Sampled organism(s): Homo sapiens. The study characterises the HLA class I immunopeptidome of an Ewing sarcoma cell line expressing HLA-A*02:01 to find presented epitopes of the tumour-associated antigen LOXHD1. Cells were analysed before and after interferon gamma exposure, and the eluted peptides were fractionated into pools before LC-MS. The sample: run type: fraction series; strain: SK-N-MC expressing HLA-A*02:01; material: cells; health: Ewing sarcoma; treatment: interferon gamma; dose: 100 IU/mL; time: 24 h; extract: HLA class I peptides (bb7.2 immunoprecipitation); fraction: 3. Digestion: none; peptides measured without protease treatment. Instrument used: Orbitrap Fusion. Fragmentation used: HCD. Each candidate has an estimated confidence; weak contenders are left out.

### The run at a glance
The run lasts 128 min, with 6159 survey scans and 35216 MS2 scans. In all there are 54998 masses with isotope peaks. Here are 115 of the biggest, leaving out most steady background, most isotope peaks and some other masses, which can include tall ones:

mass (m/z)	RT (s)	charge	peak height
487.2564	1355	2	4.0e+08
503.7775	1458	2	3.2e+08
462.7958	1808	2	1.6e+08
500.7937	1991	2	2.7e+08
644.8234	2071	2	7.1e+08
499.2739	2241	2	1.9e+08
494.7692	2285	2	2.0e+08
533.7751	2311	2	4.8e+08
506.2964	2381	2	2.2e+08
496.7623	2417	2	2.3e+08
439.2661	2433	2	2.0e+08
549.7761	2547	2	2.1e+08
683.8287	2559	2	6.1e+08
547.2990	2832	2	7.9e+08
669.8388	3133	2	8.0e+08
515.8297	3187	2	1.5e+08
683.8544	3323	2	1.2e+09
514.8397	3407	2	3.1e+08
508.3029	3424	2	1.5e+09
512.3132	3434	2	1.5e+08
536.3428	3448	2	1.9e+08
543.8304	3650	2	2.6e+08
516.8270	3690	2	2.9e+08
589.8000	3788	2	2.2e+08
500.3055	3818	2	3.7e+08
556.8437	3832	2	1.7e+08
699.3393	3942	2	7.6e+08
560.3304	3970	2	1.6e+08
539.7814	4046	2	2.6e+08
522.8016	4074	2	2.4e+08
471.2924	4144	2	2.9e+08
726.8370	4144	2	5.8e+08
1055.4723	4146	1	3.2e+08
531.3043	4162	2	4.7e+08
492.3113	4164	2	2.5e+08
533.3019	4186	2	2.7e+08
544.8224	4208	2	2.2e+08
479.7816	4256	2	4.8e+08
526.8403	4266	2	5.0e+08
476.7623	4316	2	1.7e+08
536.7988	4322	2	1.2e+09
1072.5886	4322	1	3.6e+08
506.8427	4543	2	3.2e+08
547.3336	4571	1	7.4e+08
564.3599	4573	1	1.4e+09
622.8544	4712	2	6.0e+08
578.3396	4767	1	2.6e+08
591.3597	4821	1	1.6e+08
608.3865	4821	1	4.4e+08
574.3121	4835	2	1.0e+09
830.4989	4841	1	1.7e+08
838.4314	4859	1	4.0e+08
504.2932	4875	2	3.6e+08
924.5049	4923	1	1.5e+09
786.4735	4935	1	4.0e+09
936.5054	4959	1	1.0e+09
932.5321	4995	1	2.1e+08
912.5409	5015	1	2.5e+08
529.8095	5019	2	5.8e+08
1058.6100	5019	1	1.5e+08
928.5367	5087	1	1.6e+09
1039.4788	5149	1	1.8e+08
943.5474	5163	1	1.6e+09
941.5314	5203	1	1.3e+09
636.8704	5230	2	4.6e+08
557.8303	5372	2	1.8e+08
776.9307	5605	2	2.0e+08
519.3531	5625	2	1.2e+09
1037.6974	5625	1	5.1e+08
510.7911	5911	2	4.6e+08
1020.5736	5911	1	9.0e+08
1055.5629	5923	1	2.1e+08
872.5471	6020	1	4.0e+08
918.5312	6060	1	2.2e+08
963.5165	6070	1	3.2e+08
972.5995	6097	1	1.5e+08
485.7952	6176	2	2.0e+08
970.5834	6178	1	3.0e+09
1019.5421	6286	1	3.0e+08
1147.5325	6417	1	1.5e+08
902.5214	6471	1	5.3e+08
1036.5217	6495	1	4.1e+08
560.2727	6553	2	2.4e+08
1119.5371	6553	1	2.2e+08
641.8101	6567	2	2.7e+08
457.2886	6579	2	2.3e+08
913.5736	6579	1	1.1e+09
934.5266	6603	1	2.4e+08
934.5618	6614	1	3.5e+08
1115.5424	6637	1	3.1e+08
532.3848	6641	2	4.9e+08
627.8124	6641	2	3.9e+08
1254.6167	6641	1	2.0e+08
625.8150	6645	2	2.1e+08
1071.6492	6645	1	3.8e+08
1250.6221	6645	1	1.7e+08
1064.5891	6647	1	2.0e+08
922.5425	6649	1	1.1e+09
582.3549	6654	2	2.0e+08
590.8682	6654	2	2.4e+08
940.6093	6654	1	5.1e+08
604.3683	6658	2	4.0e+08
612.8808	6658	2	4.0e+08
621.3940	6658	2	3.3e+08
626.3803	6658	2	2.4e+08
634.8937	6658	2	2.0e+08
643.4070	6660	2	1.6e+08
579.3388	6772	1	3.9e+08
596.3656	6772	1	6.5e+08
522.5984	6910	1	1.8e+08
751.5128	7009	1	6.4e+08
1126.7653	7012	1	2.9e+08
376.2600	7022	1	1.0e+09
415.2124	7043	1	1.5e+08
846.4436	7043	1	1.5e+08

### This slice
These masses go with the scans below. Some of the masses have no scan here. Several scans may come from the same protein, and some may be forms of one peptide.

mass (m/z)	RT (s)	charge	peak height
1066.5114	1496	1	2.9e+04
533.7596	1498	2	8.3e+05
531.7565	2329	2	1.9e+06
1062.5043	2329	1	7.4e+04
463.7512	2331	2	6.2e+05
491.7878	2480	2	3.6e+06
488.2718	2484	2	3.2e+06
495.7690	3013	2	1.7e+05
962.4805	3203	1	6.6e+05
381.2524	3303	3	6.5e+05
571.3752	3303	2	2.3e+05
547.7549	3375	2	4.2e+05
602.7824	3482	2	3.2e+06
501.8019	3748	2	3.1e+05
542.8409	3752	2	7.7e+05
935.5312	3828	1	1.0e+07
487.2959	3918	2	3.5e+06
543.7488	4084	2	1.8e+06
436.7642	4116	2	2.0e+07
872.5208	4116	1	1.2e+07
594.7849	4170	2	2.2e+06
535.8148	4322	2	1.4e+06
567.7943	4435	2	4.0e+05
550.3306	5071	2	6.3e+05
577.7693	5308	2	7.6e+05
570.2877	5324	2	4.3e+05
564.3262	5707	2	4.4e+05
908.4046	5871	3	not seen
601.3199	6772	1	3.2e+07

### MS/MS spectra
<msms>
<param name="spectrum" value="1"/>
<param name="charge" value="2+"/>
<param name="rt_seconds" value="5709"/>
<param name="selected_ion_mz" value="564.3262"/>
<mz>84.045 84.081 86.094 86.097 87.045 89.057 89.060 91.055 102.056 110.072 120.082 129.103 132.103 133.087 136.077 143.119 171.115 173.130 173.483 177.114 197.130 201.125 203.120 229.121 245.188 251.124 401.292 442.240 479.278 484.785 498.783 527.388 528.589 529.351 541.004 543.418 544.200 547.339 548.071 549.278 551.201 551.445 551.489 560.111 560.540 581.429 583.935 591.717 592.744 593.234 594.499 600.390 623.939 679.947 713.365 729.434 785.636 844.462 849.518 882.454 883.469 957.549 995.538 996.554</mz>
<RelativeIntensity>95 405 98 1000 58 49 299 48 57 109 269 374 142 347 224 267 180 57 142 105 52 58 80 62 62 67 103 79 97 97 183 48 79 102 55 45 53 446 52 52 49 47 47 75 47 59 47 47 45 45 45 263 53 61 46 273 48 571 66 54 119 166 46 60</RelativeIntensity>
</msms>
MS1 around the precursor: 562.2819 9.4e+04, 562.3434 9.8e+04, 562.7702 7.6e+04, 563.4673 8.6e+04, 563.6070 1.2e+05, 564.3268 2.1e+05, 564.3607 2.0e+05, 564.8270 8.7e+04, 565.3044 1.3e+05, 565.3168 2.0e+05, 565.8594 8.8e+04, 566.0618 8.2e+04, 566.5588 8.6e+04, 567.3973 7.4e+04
Top candidate: GLLDEAQRLL, 99%
Matched peaks: 84.045 (imm(E-18)); 86.097 (imm(L/I)); 102.056 (imm(E)); 132.103 (y1); 143.119 (a2); 171.115 (b2); 201.125 (LD-28 internal); 229.121 (LD internal); 245.188 (y2); 401.292 (y3); 442.240 (b8^2); 479.278 (y8^2); 498.783 (b9^2); 529.351 (y4); 600.390 (y5); 729.434 (y6); 844.462 (y7); 883.469 (b8); 957.549 (y8); 996.554 (b9)

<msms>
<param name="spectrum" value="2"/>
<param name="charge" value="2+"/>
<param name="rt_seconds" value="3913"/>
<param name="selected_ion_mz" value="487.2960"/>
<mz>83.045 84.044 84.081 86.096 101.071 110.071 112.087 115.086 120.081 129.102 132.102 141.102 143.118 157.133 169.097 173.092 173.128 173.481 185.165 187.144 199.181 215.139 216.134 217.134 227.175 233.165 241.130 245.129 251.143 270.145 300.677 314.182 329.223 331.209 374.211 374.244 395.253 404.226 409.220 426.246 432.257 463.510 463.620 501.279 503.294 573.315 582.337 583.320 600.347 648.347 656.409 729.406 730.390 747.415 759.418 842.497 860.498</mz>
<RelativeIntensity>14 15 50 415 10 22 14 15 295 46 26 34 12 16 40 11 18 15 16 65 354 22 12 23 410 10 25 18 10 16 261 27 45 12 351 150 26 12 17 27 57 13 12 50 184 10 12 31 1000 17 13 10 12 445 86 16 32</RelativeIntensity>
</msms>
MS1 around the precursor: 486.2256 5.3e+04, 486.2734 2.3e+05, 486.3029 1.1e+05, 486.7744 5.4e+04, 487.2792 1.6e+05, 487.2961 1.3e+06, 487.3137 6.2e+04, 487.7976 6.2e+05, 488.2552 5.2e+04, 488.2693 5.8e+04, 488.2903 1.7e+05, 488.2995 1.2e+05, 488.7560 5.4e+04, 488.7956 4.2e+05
Top candidate: LLFPATRGV, 98%
Matched peaks: 86.096 (imm(L/I)); 112.087 (imm(R-17)); 120.081 (imm(F)); 141.102 (PA-28 internal); 169.097 (PA internal); 173.092 (AT internal); 199.181 (a2); 217.134 (FP-28 internal); 227.175 (b2); 245.129 (FP internal); 270.145 (PAT internal); 300.677 (y6^2); 314.182 (y3-17); 331.209 (y3); 374.211 (y7^2); 374.244 (b3); 426.246 (PATR internal); 432.257 (y4); 503.294 (y5); 582.337 (y6-18); 583.320 (y6-17); 600.347 (y6); 729.406 (y7-18); 730.390 (y7-17); 747.415 (y7); 860.498 (y8)

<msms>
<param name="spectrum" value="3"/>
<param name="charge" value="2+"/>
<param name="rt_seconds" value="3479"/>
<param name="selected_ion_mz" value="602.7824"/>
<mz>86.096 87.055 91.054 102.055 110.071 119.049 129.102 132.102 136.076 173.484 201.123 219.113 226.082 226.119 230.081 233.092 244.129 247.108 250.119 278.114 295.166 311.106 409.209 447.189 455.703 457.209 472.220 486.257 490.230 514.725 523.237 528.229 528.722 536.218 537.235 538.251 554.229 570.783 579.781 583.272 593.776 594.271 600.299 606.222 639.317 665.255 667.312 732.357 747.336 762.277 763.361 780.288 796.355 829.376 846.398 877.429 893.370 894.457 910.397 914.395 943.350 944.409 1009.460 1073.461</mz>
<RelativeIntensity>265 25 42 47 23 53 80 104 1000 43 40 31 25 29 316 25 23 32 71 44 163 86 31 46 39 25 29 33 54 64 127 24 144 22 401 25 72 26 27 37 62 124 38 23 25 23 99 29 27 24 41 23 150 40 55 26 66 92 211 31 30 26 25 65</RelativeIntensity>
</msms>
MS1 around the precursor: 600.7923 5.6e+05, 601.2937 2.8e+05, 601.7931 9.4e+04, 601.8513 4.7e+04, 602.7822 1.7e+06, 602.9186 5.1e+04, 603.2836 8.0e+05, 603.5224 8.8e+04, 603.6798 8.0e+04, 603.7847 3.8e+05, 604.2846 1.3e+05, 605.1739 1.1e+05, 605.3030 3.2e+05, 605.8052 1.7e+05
Top candidate: YM(+15.99)KDIENYI, 99%
Matched peaks: 86.096 (imm(L/I)); 87.055 (imm(N)); 102.055 (imm(E)); 132.102 (y1); 136.076 (imm(Y)); 244.129 (KD internal); 247.108 (b2-64); 250.119 (NY-28 internal); 278.114 (NY internal); 295.166 (y2); 311.106 (b2); 409.209 (y3); 447.189 (b7-17^2); 455.703 (b7^2); 486.257 (KDIE internal); 490.230 (b4-64); 528.229 (b8-18^2); 528.722 (b8-17^2); 536.218 (b4-18); 537.235 (b8^2); 538.251 (y4); 554.229 (b4); 570.783 (precursor-64^2); 593.776 (precursor-18^2); 594.271 (precursor-17^2); 639.317 (a5); 667.312 (b5); 732.357 (b6-64); 796.355 (b6); 846.398 (b7-64); 877.429 (y7-17); 893.370 (b7-17); 894.457 (y7); 910.397 (b7); 1009.460 (b8-64); 1073.461 (b8)

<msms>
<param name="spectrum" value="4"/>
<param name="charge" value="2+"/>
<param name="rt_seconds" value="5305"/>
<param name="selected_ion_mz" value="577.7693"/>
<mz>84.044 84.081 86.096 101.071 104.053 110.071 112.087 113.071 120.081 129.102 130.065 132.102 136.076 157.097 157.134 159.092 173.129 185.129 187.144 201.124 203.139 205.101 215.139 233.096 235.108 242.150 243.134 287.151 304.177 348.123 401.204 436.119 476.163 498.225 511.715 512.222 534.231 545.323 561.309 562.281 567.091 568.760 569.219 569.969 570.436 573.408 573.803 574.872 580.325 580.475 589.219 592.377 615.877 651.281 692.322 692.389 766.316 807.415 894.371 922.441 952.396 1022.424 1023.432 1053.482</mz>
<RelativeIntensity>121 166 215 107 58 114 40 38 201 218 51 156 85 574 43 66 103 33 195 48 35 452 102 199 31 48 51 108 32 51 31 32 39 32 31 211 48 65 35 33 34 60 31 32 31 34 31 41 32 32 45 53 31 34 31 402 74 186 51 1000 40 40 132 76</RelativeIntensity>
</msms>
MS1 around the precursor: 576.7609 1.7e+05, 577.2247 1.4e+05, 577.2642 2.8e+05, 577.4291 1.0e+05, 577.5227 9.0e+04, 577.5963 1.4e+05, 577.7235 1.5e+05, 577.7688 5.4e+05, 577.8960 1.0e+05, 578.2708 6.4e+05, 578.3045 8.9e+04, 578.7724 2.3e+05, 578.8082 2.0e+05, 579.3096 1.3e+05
Top candidate: TMDDFRWAL, 99%
Matched peaks: 86.096 (imm(L/I)); 104.053 (imm(M)); 112.087 (imm(R-17)); 120.081 (imm(F)); 132.102 (y1); 159.092 (imm(W)); 185.129 (y2-18); 203.139 (y2); 205.101 (a2); 233.096 (b2); 304.177 (FR internal); 348.123 (b3); 512.222 (b8^2); 534.231 (DDFR internal); 545.323 (y4); 568.760 (precursor-18^2); 692.389 (y5); 766.316 (b6); 807.415 (y6); 922.441 (y7); 952.396 (b7); 1023.432 (b8); 1053.482 (y8)
Another precursor seems to contribute: TLADFCDQQL, charge 2, m/z 577.26; its peaks: 215.139 (b2); 401.204 (b4); 651.281 (b6); 894.371 (b8); 1022.424 (b9)

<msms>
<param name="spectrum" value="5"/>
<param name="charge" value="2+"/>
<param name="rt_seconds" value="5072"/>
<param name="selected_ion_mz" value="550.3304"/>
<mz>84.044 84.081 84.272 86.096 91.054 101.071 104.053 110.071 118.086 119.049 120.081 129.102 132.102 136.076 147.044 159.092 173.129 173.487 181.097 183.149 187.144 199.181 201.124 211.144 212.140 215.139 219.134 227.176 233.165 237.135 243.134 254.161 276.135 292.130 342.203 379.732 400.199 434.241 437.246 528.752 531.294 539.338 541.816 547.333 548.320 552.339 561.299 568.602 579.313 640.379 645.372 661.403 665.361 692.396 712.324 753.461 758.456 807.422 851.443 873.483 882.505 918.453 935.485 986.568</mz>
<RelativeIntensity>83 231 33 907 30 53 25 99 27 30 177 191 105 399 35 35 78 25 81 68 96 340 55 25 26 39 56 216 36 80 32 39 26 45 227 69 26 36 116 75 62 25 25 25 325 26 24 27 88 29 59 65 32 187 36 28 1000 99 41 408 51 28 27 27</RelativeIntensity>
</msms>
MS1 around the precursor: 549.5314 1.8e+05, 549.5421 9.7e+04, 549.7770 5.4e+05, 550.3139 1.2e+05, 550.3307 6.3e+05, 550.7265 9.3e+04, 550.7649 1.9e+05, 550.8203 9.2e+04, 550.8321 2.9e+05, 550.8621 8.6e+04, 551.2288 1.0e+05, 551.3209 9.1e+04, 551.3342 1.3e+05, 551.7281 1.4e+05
Top candidate: LLDPLPRYL, 99%
Matched peaks: 86.096 (imm(L/I)); 132.102 (y1); 136.076 (imm(Y)); 183.149 (PL-28 internal); 199.181 (a2); 211.144 (PL internal); 227.176 (b2); 254.161 (PR internal); 342.203 (b3); 379.732 (y6^2); 434.241 (y3-17); 437.246 (y7^2); 531.294 (y4-17); 541.816 (precursor-17^2); 548.320 (y4); 552.339 (b5); 661.403 (y5); 758.456 (y6); 873.483 (y7); 986.568 (y8)

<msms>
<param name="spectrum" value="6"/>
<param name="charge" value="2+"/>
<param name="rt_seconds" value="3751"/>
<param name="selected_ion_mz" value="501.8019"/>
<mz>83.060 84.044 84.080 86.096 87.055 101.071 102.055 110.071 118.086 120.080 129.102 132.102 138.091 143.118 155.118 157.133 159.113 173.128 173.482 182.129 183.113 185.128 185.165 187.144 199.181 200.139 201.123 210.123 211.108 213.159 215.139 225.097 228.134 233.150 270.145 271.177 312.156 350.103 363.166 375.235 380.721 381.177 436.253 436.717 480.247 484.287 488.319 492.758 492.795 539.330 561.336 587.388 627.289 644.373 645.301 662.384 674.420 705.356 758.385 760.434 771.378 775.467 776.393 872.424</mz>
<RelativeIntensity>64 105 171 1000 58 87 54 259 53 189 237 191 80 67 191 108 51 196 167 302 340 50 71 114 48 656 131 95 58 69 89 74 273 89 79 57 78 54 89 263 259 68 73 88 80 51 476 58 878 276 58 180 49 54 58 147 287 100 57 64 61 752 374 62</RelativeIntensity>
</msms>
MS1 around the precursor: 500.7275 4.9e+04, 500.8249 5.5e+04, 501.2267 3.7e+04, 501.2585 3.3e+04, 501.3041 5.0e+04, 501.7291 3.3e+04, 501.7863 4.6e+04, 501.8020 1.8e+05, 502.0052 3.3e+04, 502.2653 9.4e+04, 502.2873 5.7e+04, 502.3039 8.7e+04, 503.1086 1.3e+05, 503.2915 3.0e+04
Top candidate: QVTSVLSRL, 99%
Matched peaks: 84.044 (imm(Q-17)); 86.096 (imm(L/I)); 101.071 (a1); 132.102 (y1); 173.128 (VT-28 internal); 183.113 (VT-18 internal); 185.165 (VL-28 internal); 200.139 (a2); 201.123 (VT internal); 210.123 (b2-18); 211.108 (b2-17); 213.159 (VL internal); 228.134 (b2); 271.177 (y2-17); 312.156 (b3-17); 375.235 (y3); 436.253 (b8^2); 488.319 (y4); 492.795 (precursor-18^2); 587.388 (y5); 674.420 (y6); 775.467 (y7)

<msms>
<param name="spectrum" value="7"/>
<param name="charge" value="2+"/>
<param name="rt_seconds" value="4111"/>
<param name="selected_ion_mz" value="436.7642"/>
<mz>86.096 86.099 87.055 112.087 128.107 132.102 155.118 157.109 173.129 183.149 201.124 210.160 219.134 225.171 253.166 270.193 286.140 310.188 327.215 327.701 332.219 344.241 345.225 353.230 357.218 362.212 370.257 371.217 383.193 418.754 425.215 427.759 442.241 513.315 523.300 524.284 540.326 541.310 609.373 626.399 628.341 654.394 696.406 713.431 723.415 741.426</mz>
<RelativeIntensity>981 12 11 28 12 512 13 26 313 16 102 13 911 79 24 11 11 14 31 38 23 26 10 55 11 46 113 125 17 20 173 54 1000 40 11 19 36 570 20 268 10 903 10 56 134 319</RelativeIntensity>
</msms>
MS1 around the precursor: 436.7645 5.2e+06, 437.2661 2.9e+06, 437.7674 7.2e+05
Top candidate: RLGDVISI, 90%
Matched peaks: 86.096 (imm(L/I)); 112.087 (imm(R-17)); 132.102 (y1); 201.124 (y2-18); 219.134 (y2); 253.166 (b2-17); 270.193 (b2); 286.140 (LGD internal); 310.188 (b3-17); 327.215 (b3); 327.701 (b6^2); 332.219 (y3); 362.212 (b7-18^2); 371.217 (b7^2); 425.215 (b4-17); 427.759 (precursor-18^2); 442.241 (b4); 513.315 (a5); 523.300 (b5-18); 524.284 (b5-17); 541.310 (b5); 626.399 (a6); 654.394 (b6); 713.431 (a7); 723.415 (b7-18); 741.426 (b7)

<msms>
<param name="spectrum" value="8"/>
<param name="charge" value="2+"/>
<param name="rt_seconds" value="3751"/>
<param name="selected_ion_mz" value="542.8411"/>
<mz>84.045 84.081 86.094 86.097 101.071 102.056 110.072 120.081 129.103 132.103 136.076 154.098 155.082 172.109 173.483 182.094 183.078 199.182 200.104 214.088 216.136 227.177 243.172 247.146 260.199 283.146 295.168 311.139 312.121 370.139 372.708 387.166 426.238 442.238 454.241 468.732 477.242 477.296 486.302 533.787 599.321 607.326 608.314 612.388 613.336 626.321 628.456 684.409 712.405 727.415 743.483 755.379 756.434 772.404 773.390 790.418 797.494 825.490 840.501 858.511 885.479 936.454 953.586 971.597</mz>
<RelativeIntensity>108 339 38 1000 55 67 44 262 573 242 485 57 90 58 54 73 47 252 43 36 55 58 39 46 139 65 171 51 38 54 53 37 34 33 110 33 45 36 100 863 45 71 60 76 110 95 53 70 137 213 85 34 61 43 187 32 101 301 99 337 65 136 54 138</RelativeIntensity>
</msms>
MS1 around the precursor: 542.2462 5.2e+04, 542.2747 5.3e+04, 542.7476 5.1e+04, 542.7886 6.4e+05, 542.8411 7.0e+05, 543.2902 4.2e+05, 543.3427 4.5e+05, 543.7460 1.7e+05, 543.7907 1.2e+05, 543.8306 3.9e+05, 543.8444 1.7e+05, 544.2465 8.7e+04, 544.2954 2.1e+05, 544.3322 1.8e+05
Top candidate: LLDDRVIKL, 99%
Matched peaks: 84.081 (imm(K-17)); 86.097 (imm(L/I)); 132.103 (y1); 199.182 (a2); 227.177 (b2); 243.172 (y2-17); 260.199 (y2); 387.166 (DDR internal); 477.296 (b8^2); 486.302 (y8^2); 613.336 (b5); 628.456 (y5); 684.409 (a6); 712.405 (b6); 743.483 (y6); 797.494 (a7); 825.490 (b7); 840.501 (y7-18); 858.511 (y7); 953.586 (b8); 971.597 (y8)

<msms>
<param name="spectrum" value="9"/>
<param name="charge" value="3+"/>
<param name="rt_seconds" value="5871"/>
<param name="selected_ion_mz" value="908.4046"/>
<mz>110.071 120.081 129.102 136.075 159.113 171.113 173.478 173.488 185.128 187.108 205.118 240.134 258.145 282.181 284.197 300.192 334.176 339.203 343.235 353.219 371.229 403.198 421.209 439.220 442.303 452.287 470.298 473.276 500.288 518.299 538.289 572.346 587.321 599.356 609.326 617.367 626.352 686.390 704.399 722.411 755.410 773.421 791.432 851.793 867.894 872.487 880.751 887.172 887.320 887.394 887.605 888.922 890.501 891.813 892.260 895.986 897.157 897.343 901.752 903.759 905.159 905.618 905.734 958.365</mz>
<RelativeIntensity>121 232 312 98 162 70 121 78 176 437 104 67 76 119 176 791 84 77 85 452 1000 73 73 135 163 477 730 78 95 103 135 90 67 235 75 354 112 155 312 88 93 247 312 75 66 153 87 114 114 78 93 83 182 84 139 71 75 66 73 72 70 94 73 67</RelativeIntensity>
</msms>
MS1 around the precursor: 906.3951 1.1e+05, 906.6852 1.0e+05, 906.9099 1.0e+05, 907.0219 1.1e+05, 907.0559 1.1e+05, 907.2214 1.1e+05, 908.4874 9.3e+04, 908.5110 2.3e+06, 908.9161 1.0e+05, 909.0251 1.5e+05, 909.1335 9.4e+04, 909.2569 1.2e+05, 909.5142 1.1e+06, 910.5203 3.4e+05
Top candidate: no reliable match

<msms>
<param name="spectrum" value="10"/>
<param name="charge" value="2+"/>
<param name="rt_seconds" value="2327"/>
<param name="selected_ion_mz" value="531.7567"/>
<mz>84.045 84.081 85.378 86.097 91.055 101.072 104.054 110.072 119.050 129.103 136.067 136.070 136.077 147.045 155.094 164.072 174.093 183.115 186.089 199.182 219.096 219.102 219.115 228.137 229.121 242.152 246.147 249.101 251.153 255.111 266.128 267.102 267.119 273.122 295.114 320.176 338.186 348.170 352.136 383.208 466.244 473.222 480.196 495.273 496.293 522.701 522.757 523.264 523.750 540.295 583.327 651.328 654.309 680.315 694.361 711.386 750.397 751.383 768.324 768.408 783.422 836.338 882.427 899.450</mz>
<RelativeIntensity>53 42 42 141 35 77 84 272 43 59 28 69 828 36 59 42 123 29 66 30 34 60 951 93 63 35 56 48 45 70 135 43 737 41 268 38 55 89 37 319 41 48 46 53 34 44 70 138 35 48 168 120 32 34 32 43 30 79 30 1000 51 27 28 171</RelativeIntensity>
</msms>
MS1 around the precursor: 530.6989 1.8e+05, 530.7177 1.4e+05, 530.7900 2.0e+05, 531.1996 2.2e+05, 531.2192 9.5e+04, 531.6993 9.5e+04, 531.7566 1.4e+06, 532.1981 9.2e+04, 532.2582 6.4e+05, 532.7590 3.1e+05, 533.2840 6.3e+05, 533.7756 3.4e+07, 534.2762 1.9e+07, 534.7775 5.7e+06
Top candidate: YMGQSIHQV, 99%
Matched peaks: 84.045 (imm(Q-17)); 86.097 (imm(L/I)); 101.072 (imm(Q)); 104.054 (imm(M)); 110.072 (imm(H)); 136.077 (imm(Y)); 186.089 (GQ internal); 228.137 (y2-18); 229.121 (y2-17); 246.147 (y2); 251.153 (IH internal); 255.111 (GQS-18 internal); 266.128 (HQ internal); 267.119 (a2); 273.122 (GQS internal); 295.114 (b2); 320.176 (SIH-18 internal); 338.186 (SIH internal); 352.136 (b3); 383.208 (y3); 466.244 (QSIH internal); 473.222 (b8^2); 480.196 (b4); 496.293 (y4); 522.757 (precursor-18^2); 583.327 (y5); 680.315 (b6); 694.361 (y6-17); 711.386 (y6); 750.397 (y7-18); 751.383 (y7-17); 768.408 (y7); 882.427 (y8-17); 899.450 (y8)

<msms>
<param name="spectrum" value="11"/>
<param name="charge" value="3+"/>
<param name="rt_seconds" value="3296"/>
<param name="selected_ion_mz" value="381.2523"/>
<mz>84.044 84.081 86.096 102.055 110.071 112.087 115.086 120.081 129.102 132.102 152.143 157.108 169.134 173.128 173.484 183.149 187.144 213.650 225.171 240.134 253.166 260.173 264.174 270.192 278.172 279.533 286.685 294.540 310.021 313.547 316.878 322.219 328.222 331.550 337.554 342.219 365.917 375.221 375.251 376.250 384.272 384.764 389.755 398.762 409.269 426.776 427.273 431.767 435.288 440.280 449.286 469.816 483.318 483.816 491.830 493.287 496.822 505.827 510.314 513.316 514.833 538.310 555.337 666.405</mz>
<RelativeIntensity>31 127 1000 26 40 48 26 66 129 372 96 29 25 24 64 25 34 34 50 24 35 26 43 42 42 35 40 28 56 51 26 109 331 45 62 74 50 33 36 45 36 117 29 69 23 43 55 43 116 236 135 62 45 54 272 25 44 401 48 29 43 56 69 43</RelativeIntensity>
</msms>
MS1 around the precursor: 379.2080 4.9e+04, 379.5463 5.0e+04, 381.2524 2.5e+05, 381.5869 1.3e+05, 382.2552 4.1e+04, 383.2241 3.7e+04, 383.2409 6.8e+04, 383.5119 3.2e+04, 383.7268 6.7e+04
Top candidate: RLREKLTLL, 99%
Matched peaks: 84.044 (imm(E-18)); 84.081 (imm(K-17)); 86.096 (imm(L/I)); 102.055 (imm(E)); 112.087 (imm(R-17)); 132.102 (y1); 213.650 (b3^2); 253.166 (b2-17); 270.192 (b2); 278.172 (b4^2); 328.222 (y3-18); 342.219 (b5^2); 375.251 (precursor-18^3); 389.755 (b6-18^2); 398.762 (b6^2); 409.269 (b3-17); 440.280 (b7-18^2); 449.286 (b7^2); 496.822 (b8-18^2); 505.827 (b8^2); 538.310 (b4-17); 555.337 (b4); 666.405 (b5-17)

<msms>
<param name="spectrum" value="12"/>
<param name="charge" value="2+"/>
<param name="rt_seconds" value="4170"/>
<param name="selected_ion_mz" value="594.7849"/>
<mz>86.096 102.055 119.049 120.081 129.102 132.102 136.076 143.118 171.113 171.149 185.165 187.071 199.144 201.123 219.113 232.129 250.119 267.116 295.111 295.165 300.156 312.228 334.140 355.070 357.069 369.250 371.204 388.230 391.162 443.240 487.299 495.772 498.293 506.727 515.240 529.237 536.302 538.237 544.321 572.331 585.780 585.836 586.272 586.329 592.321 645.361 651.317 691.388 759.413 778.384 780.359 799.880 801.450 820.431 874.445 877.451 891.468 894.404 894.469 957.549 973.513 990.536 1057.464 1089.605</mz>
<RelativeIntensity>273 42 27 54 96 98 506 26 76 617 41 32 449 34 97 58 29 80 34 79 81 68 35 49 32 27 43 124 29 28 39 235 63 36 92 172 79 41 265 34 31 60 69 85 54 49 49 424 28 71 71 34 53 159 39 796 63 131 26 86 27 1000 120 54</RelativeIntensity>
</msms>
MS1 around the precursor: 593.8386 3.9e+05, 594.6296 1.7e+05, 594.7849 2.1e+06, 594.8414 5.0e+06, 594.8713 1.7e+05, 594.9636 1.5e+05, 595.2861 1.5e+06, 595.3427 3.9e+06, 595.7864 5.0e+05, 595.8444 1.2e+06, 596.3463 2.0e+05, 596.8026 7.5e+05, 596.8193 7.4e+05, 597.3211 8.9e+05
Compared with scan 3, the neutral mass is about 16.00 Da lighter. Shared peaks include scan 3's y1 and y2. Moved by the same mass: that scan's b2 to 295.111, b4 to 538.237, b5 to 651.317, b6 to 780.359, b7 to 894.404.
Top candidate: YMKDIENYI, 99%
Matched peaks: 86.096 (imm(L/I)); 102.055 (imm(E)); 132.102 (y1); 136.076 (imm(Y)); 267.116 (a2); 295.111 (b2); 295.165 (y2); 529.237 (b8^2); 538.237 (b4); 585.780 (precursor-18^2); 586.272 (precursor-17^2); 651.317 (b5); 780.359 (b6); 894.404 (b7); 1057.464 (b8)
Another precursor seems to contribute: VVLGEFGVRNV, charge 2, m/z 594.84; its peaks: 199.144 (b2); 232.129 (y2); 312.228 (b3); 369.250 (b4); 388.230 (y3); 487.299 (y4); 498.293 (b5); 544.321 (y5); 645.361 (b6); 691.388 (y6); 801.450 (b8); 820.431 (y7); 877.451 (y8); 957.549 (b9); 990.536 (y9); 1089.605 (y10)

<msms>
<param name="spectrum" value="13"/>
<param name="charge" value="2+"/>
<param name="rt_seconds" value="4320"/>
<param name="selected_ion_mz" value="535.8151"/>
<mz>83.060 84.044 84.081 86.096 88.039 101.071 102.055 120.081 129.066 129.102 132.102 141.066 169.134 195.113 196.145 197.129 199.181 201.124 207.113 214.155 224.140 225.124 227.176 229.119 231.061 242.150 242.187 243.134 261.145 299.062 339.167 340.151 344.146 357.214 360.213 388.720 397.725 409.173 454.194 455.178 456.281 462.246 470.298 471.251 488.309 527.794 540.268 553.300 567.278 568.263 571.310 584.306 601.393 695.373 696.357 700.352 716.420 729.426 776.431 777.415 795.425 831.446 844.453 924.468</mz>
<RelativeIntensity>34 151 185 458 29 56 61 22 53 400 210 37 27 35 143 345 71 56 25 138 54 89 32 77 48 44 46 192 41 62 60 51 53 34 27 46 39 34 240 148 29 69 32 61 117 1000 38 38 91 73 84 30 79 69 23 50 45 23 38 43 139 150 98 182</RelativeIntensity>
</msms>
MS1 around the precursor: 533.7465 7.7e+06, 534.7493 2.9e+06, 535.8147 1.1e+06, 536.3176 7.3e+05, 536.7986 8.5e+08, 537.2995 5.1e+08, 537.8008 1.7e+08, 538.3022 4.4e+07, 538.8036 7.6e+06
Relative to scan 1, this peptide measures about 57.02 Da lighter. Recurring here: scan 1's y1, y6 and y7.
Top candidate: LLDEAQRLL, 90%
Matched peaks: 84.044 (imm(E-18)); 86.096 (imm(L/I)); 88.039 (imm(D)); 101.071 (imm(Q)); 102.055 (imm(E)); 132.102 (y1); 199.181 (a2); 227.176 (b2); 729.426 (y6); 844.453 (y7)
Another precursor seems to contribute: QLDDLKVEL, charge 2, m/z 536.80; its peaks: 242.150 (b2); 261.145 (y2); 360.213 (y3); 488.309 (y4); 601.393 (y5); 716.420 (y6); 831.446 (y7)

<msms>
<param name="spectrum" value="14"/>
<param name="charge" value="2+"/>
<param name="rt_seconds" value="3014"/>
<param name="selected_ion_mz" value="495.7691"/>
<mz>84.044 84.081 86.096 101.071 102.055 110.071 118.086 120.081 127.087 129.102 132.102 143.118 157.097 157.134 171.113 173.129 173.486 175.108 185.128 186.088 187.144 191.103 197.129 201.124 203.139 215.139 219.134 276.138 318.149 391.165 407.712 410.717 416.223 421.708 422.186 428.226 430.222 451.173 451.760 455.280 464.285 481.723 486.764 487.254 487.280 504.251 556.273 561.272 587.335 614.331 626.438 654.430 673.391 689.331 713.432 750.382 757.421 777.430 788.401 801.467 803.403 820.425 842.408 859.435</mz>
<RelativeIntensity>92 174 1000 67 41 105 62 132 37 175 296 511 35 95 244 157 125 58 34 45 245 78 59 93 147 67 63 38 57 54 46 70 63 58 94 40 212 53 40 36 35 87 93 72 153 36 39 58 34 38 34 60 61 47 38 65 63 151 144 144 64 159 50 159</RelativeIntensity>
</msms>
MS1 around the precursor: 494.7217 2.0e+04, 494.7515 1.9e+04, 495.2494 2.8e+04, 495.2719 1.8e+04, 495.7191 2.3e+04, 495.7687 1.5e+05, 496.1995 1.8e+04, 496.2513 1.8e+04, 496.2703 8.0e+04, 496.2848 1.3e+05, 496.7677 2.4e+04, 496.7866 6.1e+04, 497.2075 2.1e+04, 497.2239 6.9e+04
Top candidate: GLM(+15.99)KDLNAI, 85%
Matched peaks: 84.081 (imm(K-17)); 86.096 (imm(L/I)); 132.102 (y1); 143.118 (a2); 171.113 (b2); 185.128 (y2-18); 186.088 (NA internal); 203.139 (y2); 276.138 (M(+15.99)K internal); 318.149 (b3); 391.165 (M(+15.99)KD internal); 410.717 (y7^2); 421.708 (b8-17^2); 430.222 (b8^2); 486.764 (precursor-18^2); 487.254 (precursor-17^2); 504.251 (LM(+15.99)KD internal); 561.272 (b5); 673.391 (y6); 788.401 (b7); 803.403 (y7-17); 820.425 (y7); 842.408 (b8-17); 859.435 (b8)

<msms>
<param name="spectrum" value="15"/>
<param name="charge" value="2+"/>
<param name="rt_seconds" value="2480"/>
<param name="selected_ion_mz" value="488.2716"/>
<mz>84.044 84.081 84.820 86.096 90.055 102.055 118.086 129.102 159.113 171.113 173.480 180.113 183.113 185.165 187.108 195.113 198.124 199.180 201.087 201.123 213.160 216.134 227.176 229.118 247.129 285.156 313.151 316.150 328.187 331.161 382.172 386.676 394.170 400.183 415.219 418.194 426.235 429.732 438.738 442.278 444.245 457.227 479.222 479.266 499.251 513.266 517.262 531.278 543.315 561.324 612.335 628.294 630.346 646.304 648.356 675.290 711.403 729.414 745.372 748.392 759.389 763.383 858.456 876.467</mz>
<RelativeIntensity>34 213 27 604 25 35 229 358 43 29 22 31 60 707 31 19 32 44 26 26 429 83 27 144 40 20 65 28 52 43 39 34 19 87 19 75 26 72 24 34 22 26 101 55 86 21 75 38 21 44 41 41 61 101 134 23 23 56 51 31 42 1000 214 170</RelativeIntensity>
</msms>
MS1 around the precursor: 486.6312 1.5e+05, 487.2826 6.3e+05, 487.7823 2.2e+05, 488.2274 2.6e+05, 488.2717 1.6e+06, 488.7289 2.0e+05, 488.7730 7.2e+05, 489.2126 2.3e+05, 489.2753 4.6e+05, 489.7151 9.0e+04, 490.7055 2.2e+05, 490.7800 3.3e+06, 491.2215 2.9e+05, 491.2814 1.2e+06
Top candidate: VLDSKSVEV, 99%
Matched peaks: 84.044 (imm(E-18)); 84.081 (imm(K-17)); 86.096 (imm(L/I)); 102.055 (imm(E)); 118.086 (y1); 159.113 (SV-28 internal); 185.165 (a2); 187.108 (SV internal); 198.124 (SK-18 internal); 213.160 (b2); 216.134 (SK internal); 229.118 (y2-18); 247.129 (y2); 313.151 (DSK-18 internal); 316.150 (LDS internal); 328.187 (b3); 331.161 (DSK internal); 415.219 (b4); 418.194 (DSKS internal); 429.732 (b8^2); 438.738 (y8^2); 444.245 (LDSK internal); 479.266 (precursor-18^2); 543.315 (b5); 561.324 (y5); 612.335 (b6-18); 630.346 (b6); 648.356 (y6); 711.403 (b7-18); 729.414 (b7); 745.372 (y7-18); 763.383 (y7); 858.456 (b8); 876.467 (y8)

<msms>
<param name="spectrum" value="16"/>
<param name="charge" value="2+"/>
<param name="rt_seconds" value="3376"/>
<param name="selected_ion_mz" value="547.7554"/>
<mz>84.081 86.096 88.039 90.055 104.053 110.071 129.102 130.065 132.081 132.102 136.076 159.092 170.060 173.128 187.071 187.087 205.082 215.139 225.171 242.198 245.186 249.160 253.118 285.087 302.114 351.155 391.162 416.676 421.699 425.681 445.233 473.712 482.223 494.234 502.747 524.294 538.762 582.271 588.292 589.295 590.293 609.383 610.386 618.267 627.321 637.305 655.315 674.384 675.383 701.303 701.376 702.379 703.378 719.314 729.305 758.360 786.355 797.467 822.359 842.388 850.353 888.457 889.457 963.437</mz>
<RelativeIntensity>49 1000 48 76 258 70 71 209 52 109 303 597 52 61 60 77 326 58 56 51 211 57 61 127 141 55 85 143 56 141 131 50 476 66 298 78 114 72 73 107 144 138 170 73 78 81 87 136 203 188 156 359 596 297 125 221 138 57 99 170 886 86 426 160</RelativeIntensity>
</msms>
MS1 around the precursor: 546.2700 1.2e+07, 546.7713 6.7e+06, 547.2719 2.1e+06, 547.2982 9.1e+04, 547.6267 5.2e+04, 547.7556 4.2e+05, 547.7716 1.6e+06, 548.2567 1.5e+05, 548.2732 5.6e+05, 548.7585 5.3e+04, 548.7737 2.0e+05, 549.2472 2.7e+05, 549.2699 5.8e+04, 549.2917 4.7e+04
Top candidate: HIMEAM(+15.99)LYA, 50%
Matched peaks: 86.096 (imm(L/I)); 90.055 (y1); 104.053 (imm(M)); 110.071 (imm(H)); 136.076 (imm(Y)); 253.118 (y2); 421.699 (b7^2); 582.271 (b5); 729.305 (b6); 842.388 (b7)

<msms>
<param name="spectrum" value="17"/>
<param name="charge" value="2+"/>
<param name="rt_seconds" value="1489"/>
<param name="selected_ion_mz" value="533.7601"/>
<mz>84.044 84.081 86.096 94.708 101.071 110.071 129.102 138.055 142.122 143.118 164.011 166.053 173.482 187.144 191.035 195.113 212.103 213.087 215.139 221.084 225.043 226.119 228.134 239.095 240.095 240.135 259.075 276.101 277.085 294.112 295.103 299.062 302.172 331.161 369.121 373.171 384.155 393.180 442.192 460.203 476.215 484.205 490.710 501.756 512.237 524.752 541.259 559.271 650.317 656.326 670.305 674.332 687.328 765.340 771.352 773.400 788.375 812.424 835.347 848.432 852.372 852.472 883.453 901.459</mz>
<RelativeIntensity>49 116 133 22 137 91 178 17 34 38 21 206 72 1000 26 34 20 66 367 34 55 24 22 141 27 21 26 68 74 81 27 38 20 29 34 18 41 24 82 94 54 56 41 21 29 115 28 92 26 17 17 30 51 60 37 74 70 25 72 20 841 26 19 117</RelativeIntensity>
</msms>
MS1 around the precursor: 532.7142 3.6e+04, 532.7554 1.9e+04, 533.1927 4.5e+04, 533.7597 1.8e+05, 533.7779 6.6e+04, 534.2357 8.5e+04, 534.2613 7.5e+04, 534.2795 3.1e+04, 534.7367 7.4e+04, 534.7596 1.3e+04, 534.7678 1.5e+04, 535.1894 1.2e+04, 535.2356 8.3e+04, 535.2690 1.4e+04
Top candidate: TLSDKEVQM(+15.99), 99%
Matched peaks: 84.044 (imm(E-18)); 84.081 (imm(K-17)); 86.096 (imm(L/I)); 101.071 (imm(Q)); 166.053 (y1); 187.144 (a2); 215.139 (b2); 228.134 (VQ internal); 276.101 (y2-18); 277.085 (y2-17); 294.112 (y2); 302.172 (b3); 331.161 (SDK internal); 373.171 (DKE internal); 393.180 (y3); 460.203 (SDKE internal); 501.756 (precursor-64^2); 524.752 (precursor-18^2); 650.317 (y5); 656.326 (b6-18); 674.332 (b6); 765.340 (y6); 773.400 (b7); 788.375 (y7-64); 835.347 (y7-17); 852.372 (y7); 883.453 (b8-18); 901.459 (b8)

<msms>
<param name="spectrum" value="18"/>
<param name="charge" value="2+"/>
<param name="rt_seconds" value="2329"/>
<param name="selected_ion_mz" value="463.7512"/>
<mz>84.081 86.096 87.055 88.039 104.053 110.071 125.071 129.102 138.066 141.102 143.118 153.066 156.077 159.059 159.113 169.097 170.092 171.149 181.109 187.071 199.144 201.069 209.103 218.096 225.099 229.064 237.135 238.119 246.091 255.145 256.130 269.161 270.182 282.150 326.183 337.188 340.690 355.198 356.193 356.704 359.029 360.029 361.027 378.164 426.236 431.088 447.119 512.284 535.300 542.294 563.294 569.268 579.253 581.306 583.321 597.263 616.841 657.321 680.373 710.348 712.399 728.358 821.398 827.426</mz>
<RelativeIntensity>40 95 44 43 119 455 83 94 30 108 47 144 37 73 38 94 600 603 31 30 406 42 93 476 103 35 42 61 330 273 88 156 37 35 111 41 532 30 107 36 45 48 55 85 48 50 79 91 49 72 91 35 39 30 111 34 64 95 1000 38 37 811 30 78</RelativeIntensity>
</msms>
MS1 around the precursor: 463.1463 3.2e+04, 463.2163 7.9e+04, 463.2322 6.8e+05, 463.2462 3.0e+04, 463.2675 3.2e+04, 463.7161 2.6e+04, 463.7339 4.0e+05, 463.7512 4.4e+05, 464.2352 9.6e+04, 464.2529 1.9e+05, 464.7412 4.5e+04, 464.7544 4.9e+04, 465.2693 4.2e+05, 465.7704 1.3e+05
Top candidate: VVADSVSHI, 99%
Matched peaks: 86.096 (imm(L/I)); 88.039 (imm(D)); 110.071 (imm(H)); 171.149 (a2); 199.144 (b2); 269.161 (y2); 270.182 (b3); 356.193 (y3); 542.294 (y5); 657.321 (y6); 710.348 (y7-18); 728.358 (y7); 827.426 (y8)
Another precursor seems to contribute: NMPASVAHV, charge 2, m/z 463.23; its peaks: 246.091 (b2); 255.145 (y2); 326.183 (y3); 512.284 (y5); 583.321 (y6); 680.373 (y7)

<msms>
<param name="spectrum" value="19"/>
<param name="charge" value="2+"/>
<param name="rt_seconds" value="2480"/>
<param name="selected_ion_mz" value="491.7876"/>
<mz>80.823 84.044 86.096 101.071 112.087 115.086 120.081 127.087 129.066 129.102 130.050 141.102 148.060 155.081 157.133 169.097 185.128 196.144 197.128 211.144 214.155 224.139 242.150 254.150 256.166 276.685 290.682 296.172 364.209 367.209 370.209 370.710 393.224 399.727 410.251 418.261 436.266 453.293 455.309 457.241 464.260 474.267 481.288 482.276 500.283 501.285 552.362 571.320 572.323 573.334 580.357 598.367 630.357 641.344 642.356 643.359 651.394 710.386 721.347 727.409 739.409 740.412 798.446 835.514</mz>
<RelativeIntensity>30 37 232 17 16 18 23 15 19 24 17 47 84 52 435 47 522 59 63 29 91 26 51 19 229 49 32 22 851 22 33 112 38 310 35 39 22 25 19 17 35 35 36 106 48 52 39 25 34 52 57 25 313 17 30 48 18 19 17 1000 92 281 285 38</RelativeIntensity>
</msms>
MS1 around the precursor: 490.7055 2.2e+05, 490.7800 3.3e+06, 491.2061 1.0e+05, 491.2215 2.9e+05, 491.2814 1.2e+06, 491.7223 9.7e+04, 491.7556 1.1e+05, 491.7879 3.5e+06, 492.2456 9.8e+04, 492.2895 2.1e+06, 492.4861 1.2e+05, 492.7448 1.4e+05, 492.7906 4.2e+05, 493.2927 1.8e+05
Top candidate: ALAPGVRAVE, 99%
Matched peaks: 84.044 (imm(E-18)); 86.096 (imm(L/I)); 112.087 (imm(R-17)); 127.087 (PG-28 internal); 130.050 (y1-18); 141.102 (AP-28 internal); 148.060 (y1); 155.081 (PG internal); 157.133 (a2); 169.097 (AP internal); 185.128 (b2); 254.150 (PGV internal); 256.166 (b3); 364.209 (y7^2); 399.727 (y8^2); 410.251 (PGVR internal); 418.261 (b9^2); 457.241 (y4-17); 474.267 (y4); 481.288 (PGVRA internal); 573.334 (y5); 580.357 (PGVRAV internal); 630.357 (y6); 710.386 (y7-17); 727.409 (y7); 798.446 (y8); 835.514 (b9)

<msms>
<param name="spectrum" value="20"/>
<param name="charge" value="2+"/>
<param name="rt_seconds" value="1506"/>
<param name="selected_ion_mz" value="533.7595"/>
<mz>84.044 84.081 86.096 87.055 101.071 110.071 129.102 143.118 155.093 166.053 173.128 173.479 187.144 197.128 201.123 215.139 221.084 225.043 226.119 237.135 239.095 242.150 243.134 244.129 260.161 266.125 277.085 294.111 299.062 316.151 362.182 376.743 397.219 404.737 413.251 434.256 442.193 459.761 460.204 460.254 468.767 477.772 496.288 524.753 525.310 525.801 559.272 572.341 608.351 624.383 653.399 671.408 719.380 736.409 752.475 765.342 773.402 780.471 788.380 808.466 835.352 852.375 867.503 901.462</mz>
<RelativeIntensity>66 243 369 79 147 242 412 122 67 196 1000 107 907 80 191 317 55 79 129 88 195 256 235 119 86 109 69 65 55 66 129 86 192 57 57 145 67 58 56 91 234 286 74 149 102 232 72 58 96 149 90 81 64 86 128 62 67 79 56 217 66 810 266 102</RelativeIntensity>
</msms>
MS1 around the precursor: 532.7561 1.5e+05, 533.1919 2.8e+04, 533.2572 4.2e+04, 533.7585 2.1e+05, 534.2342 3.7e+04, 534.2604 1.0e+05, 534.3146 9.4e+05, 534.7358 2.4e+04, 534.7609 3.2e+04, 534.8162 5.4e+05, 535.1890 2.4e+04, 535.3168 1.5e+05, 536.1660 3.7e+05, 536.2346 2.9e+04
The same precursor as scan 17 and at about the same time. Recurring here: that scan's b2, b7, b8, y1, y2, y6 and y7.
Top candidate: TLSDKEVQM(+15.99), 99%
Matched peaks: 84.044 (imm(E-18)); 84.081 (imm(K-17)); 86.096 (imm(L/I)); 101.071 (imm(Q)); 166.053 (y1); 187.144 (a2); 197.128 (b2-18); 215.139 (b2); 277.085 (y2-17); 294.111 (y2); 460.204 (SDKE internal); 524.753 (precursor-18^2); 765.342 (y6); 773.402 (b7); 788.380 (y7-64); 835.352 (y7-17); 852.375 (y7); 901.462 (b8)
Another precursor seems to contribute: SLDKKVHQL, charge 2, m/z 534.32; its peaks: 201.123 (b2); 260.161 (y2); 316.151 (b3); 397.219 (y3); 496.288 (y4); 572.341 (b5); 624.383 (y5); 671.408 (b6); 752.475 (y6); 808.466 (b7); 867.503 (y7)

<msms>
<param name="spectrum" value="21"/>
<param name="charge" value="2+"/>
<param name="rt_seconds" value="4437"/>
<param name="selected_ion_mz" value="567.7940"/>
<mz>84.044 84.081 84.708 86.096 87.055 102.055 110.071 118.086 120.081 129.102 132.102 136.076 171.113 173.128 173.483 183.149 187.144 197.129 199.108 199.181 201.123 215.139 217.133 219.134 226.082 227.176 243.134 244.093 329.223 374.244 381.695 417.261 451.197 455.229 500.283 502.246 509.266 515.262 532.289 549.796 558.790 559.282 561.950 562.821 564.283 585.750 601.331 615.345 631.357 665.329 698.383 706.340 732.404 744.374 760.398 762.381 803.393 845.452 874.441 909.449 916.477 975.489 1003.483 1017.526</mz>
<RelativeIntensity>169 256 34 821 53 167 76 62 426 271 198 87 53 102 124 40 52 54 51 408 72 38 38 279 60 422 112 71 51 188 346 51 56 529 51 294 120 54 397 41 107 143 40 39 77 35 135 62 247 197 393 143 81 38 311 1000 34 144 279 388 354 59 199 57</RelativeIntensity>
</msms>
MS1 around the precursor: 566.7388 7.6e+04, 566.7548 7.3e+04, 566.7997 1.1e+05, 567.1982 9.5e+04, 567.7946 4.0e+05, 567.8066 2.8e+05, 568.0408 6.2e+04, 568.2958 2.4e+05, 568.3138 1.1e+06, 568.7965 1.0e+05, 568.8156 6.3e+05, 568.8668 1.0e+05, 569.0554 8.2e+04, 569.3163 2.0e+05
Top candidate: RFLDVENEL, 99%
Matched peaks: 84.044 (imm(E-18)); 86.096 (imm(L/I)); 87.055 (imm(N)); 102.055 (imm(E)); 120.081 (imm(F)); 132.102 (y1); 243.134 (y2-18); 417.261 (b3); 502.246 (b8^2); 515.262 (b4-17); 532.289 (b4); 558.790 (precursor-18^2); 559.282 (precursor-17^2); 631.357 (b5); 732.404 (a6); 760.398 (b6); 874.441 (b7); 975.489 (a8); 1003.483 (b8)
Another precursor seems to contribute: LLFPTIERM(+15.99), charge 2, m/z 568.31; its peaks: 227.176 (b2); 374.244 (b3); 451.197 (y3); 564.283 (y4); 665.329 (y5); 762.381 (y6); 909.449 (y7)

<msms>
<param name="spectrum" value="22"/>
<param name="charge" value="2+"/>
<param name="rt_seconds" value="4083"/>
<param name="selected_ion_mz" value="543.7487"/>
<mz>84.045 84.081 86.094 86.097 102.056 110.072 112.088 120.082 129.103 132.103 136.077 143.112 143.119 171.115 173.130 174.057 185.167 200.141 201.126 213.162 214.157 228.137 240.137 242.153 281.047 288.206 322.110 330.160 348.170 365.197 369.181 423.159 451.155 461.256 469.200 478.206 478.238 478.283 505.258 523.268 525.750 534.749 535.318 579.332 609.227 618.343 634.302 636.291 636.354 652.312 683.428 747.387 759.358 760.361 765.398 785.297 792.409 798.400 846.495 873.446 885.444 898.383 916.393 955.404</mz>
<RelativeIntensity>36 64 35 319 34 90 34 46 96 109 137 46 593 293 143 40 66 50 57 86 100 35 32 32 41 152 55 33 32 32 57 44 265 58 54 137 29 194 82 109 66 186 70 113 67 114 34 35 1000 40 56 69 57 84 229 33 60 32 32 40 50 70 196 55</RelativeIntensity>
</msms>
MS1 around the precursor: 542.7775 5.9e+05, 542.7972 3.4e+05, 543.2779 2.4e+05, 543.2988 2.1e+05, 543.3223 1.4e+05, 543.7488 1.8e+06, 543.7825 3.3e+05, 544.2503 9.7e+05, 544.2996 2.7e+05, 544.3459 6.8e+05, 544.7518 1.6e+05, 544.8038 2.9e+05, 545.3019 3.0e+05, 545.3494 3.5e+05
Top candidate: none found

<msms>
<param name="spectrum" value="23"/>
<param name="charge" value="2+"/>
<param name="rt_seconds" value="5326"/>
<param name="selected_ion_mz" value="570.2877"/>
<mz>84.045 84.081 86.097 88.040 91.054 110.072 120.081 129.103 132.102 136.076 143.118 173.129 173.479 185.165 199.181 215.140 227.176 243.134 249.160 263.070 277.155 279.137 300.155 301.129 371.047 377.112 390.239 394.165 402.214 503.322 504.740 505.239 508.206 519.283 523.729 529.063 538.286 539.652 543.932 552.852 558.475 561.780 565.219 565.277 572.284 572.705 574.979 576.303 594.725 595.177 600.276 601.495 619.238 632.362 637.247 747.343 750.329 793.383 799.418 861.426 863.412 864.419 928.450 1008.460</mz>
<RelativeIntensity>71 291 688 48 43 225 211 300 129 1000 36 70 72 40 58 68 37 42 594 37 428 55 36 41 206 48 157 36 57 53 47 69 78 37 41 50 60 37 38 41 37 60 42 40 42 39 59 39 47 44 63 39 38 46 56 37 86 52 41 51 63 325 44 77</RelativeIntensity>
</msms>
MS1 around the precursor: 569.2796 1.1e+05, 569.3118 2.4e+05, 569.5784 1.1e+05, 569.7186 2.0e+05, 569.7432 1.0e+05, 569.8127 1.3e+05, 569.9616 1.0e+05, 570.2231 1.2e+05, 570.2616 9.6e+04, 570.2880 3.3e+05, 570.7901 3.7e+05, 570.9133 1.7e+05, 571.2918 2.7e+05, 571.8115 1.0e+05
Top candidate: YLILENDM(+15.99)L, 99%
Matched peaks: 84.045 (imm(E-18)); 86.097 (imm(L/I)); 88.040 (imm(D)); 132.102 (y1); 136.076 (imm(Y)); 199.181 (LI-28 internal); 215.140 (y2-64); 227.176 (LI internal); 243.134 (LE internal); 249.160 (a2); 263.070 (DM(+15.99) internal); 277.155 (b2); 279.137 (y2); 377.112 (NDM(+15.99) internal); 390.239 (b3); 394.165 (y3); 503.322 (b4); 508.206 (y4); 538.286 (precursor-64^2); 561.780 (precursor-17^2); 619.238 (y5-18); 632.362 (b5); 637.247 (y5); 750.329 (y6); 799.418 (y7-64); 861.426 (b7); 863.412 (y7); 1008.460 (b8)
Another precursor seems to contribute: YLADLYHFV, charge 2, m/z 570.79; its peaks: 402.214 (y3); 565.277 (y4); 576.303 (b5); 793.383 (y6); 864.419 (y7)

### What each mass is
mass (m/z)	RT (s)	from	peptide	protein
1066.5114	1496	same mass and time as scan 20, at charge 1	TLSDKEVQM(+15.99)	CENPF
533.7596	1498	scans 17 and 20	TLSDKEVQM(+15.99)	CENPF
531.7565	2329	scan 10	YMGQSIHQV	STAM2
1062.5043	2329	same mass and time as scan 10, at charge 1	YMGQSIHQV	STAM2
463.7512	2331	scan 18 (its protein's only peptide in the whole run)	VVADSVSHI	WASHC4 (rests on one peptide)
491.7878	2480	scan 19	ALAPGVRAVE	RNF114
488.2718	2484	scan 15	VLDSKSVEV	CENPF
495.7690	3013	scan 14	GLM(+15.99)KDLNAI	NEO1
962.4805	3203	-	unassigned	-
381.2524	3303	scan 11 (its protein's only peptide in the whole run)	RLREKLTLL	MRPL33 (rests on one peptide)
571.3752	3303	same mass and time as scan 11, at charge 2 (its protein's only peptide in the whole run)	RLREKLTLL	MRPL33 (rests on one peptide)
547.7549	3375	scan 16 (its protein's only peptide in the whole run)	HIMEAM(+15.99)LYA (only a guess)	TEFM, if the peptide is right (rests on one peptide)
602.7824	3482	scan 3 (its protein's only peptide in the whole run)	YM(+15.99)KDIENYI	RAD50 (rests on one peptide)
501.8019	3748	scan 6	QVTSVLSRL	FHIP2A (or a close relative)
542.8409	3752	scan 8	LLDDRVIKL	NEO1
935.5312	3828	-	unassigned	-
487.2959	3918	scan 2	LLFPATRGV	TRIB1
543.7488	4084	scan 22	unassigned	-
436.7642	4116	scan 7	RLGDVISI	VCP
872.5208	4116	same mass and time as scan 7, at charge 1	RLGDVISI	VCP
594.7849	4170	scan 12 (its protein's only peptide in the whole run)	YMKDIENYI	RAD50 (rests on one peptide)
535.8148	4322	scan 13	LLDEAQRLL	ZNF416 (or a close relative)
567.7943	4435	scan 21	RFLDVENEL	CENPF
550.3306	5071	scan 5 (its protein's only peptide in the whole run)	LLDPLPRYL	CRAMP1 (rests on one peptide)
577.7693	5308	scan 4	TMDDFRWAL	VCP
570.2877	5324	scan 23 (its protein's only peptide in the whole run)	YLILENDM(+15.99)L	APBB2 (rests on one peptide)
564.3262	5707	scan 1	GLLDEAQRLL	ZNF416 (or a close relative)
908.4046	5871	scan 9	unassigned	-
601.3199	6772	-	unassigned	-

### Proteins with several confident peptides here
- Scans 1 and 13: 2 peptides of Zinc finger protein 416 (ZNF416, Q9BWM5). These scans cover residues 43-52 of its 594 residues. Each could also come from a close relative.
- Scans 4 and 7: 2 peptides of Transitional endoplasmic reticulum ATPase (VCP, P55072). These scans cover residues 95-102 and 448-456 of its 806 residues.
- Scans 8 and 14: 2 peptides of Neogenin (NEO1, Q92859). These scans cover residues 193-201 and 1450-1458 of its 1461 residues.
- Scans 15, 17, 20 and 21: 3 peptides of Centromere protein F (CENPF, P49454). These scans cover residues 685-693, 1394-1402 and 1896-1904 of its 3114 residues.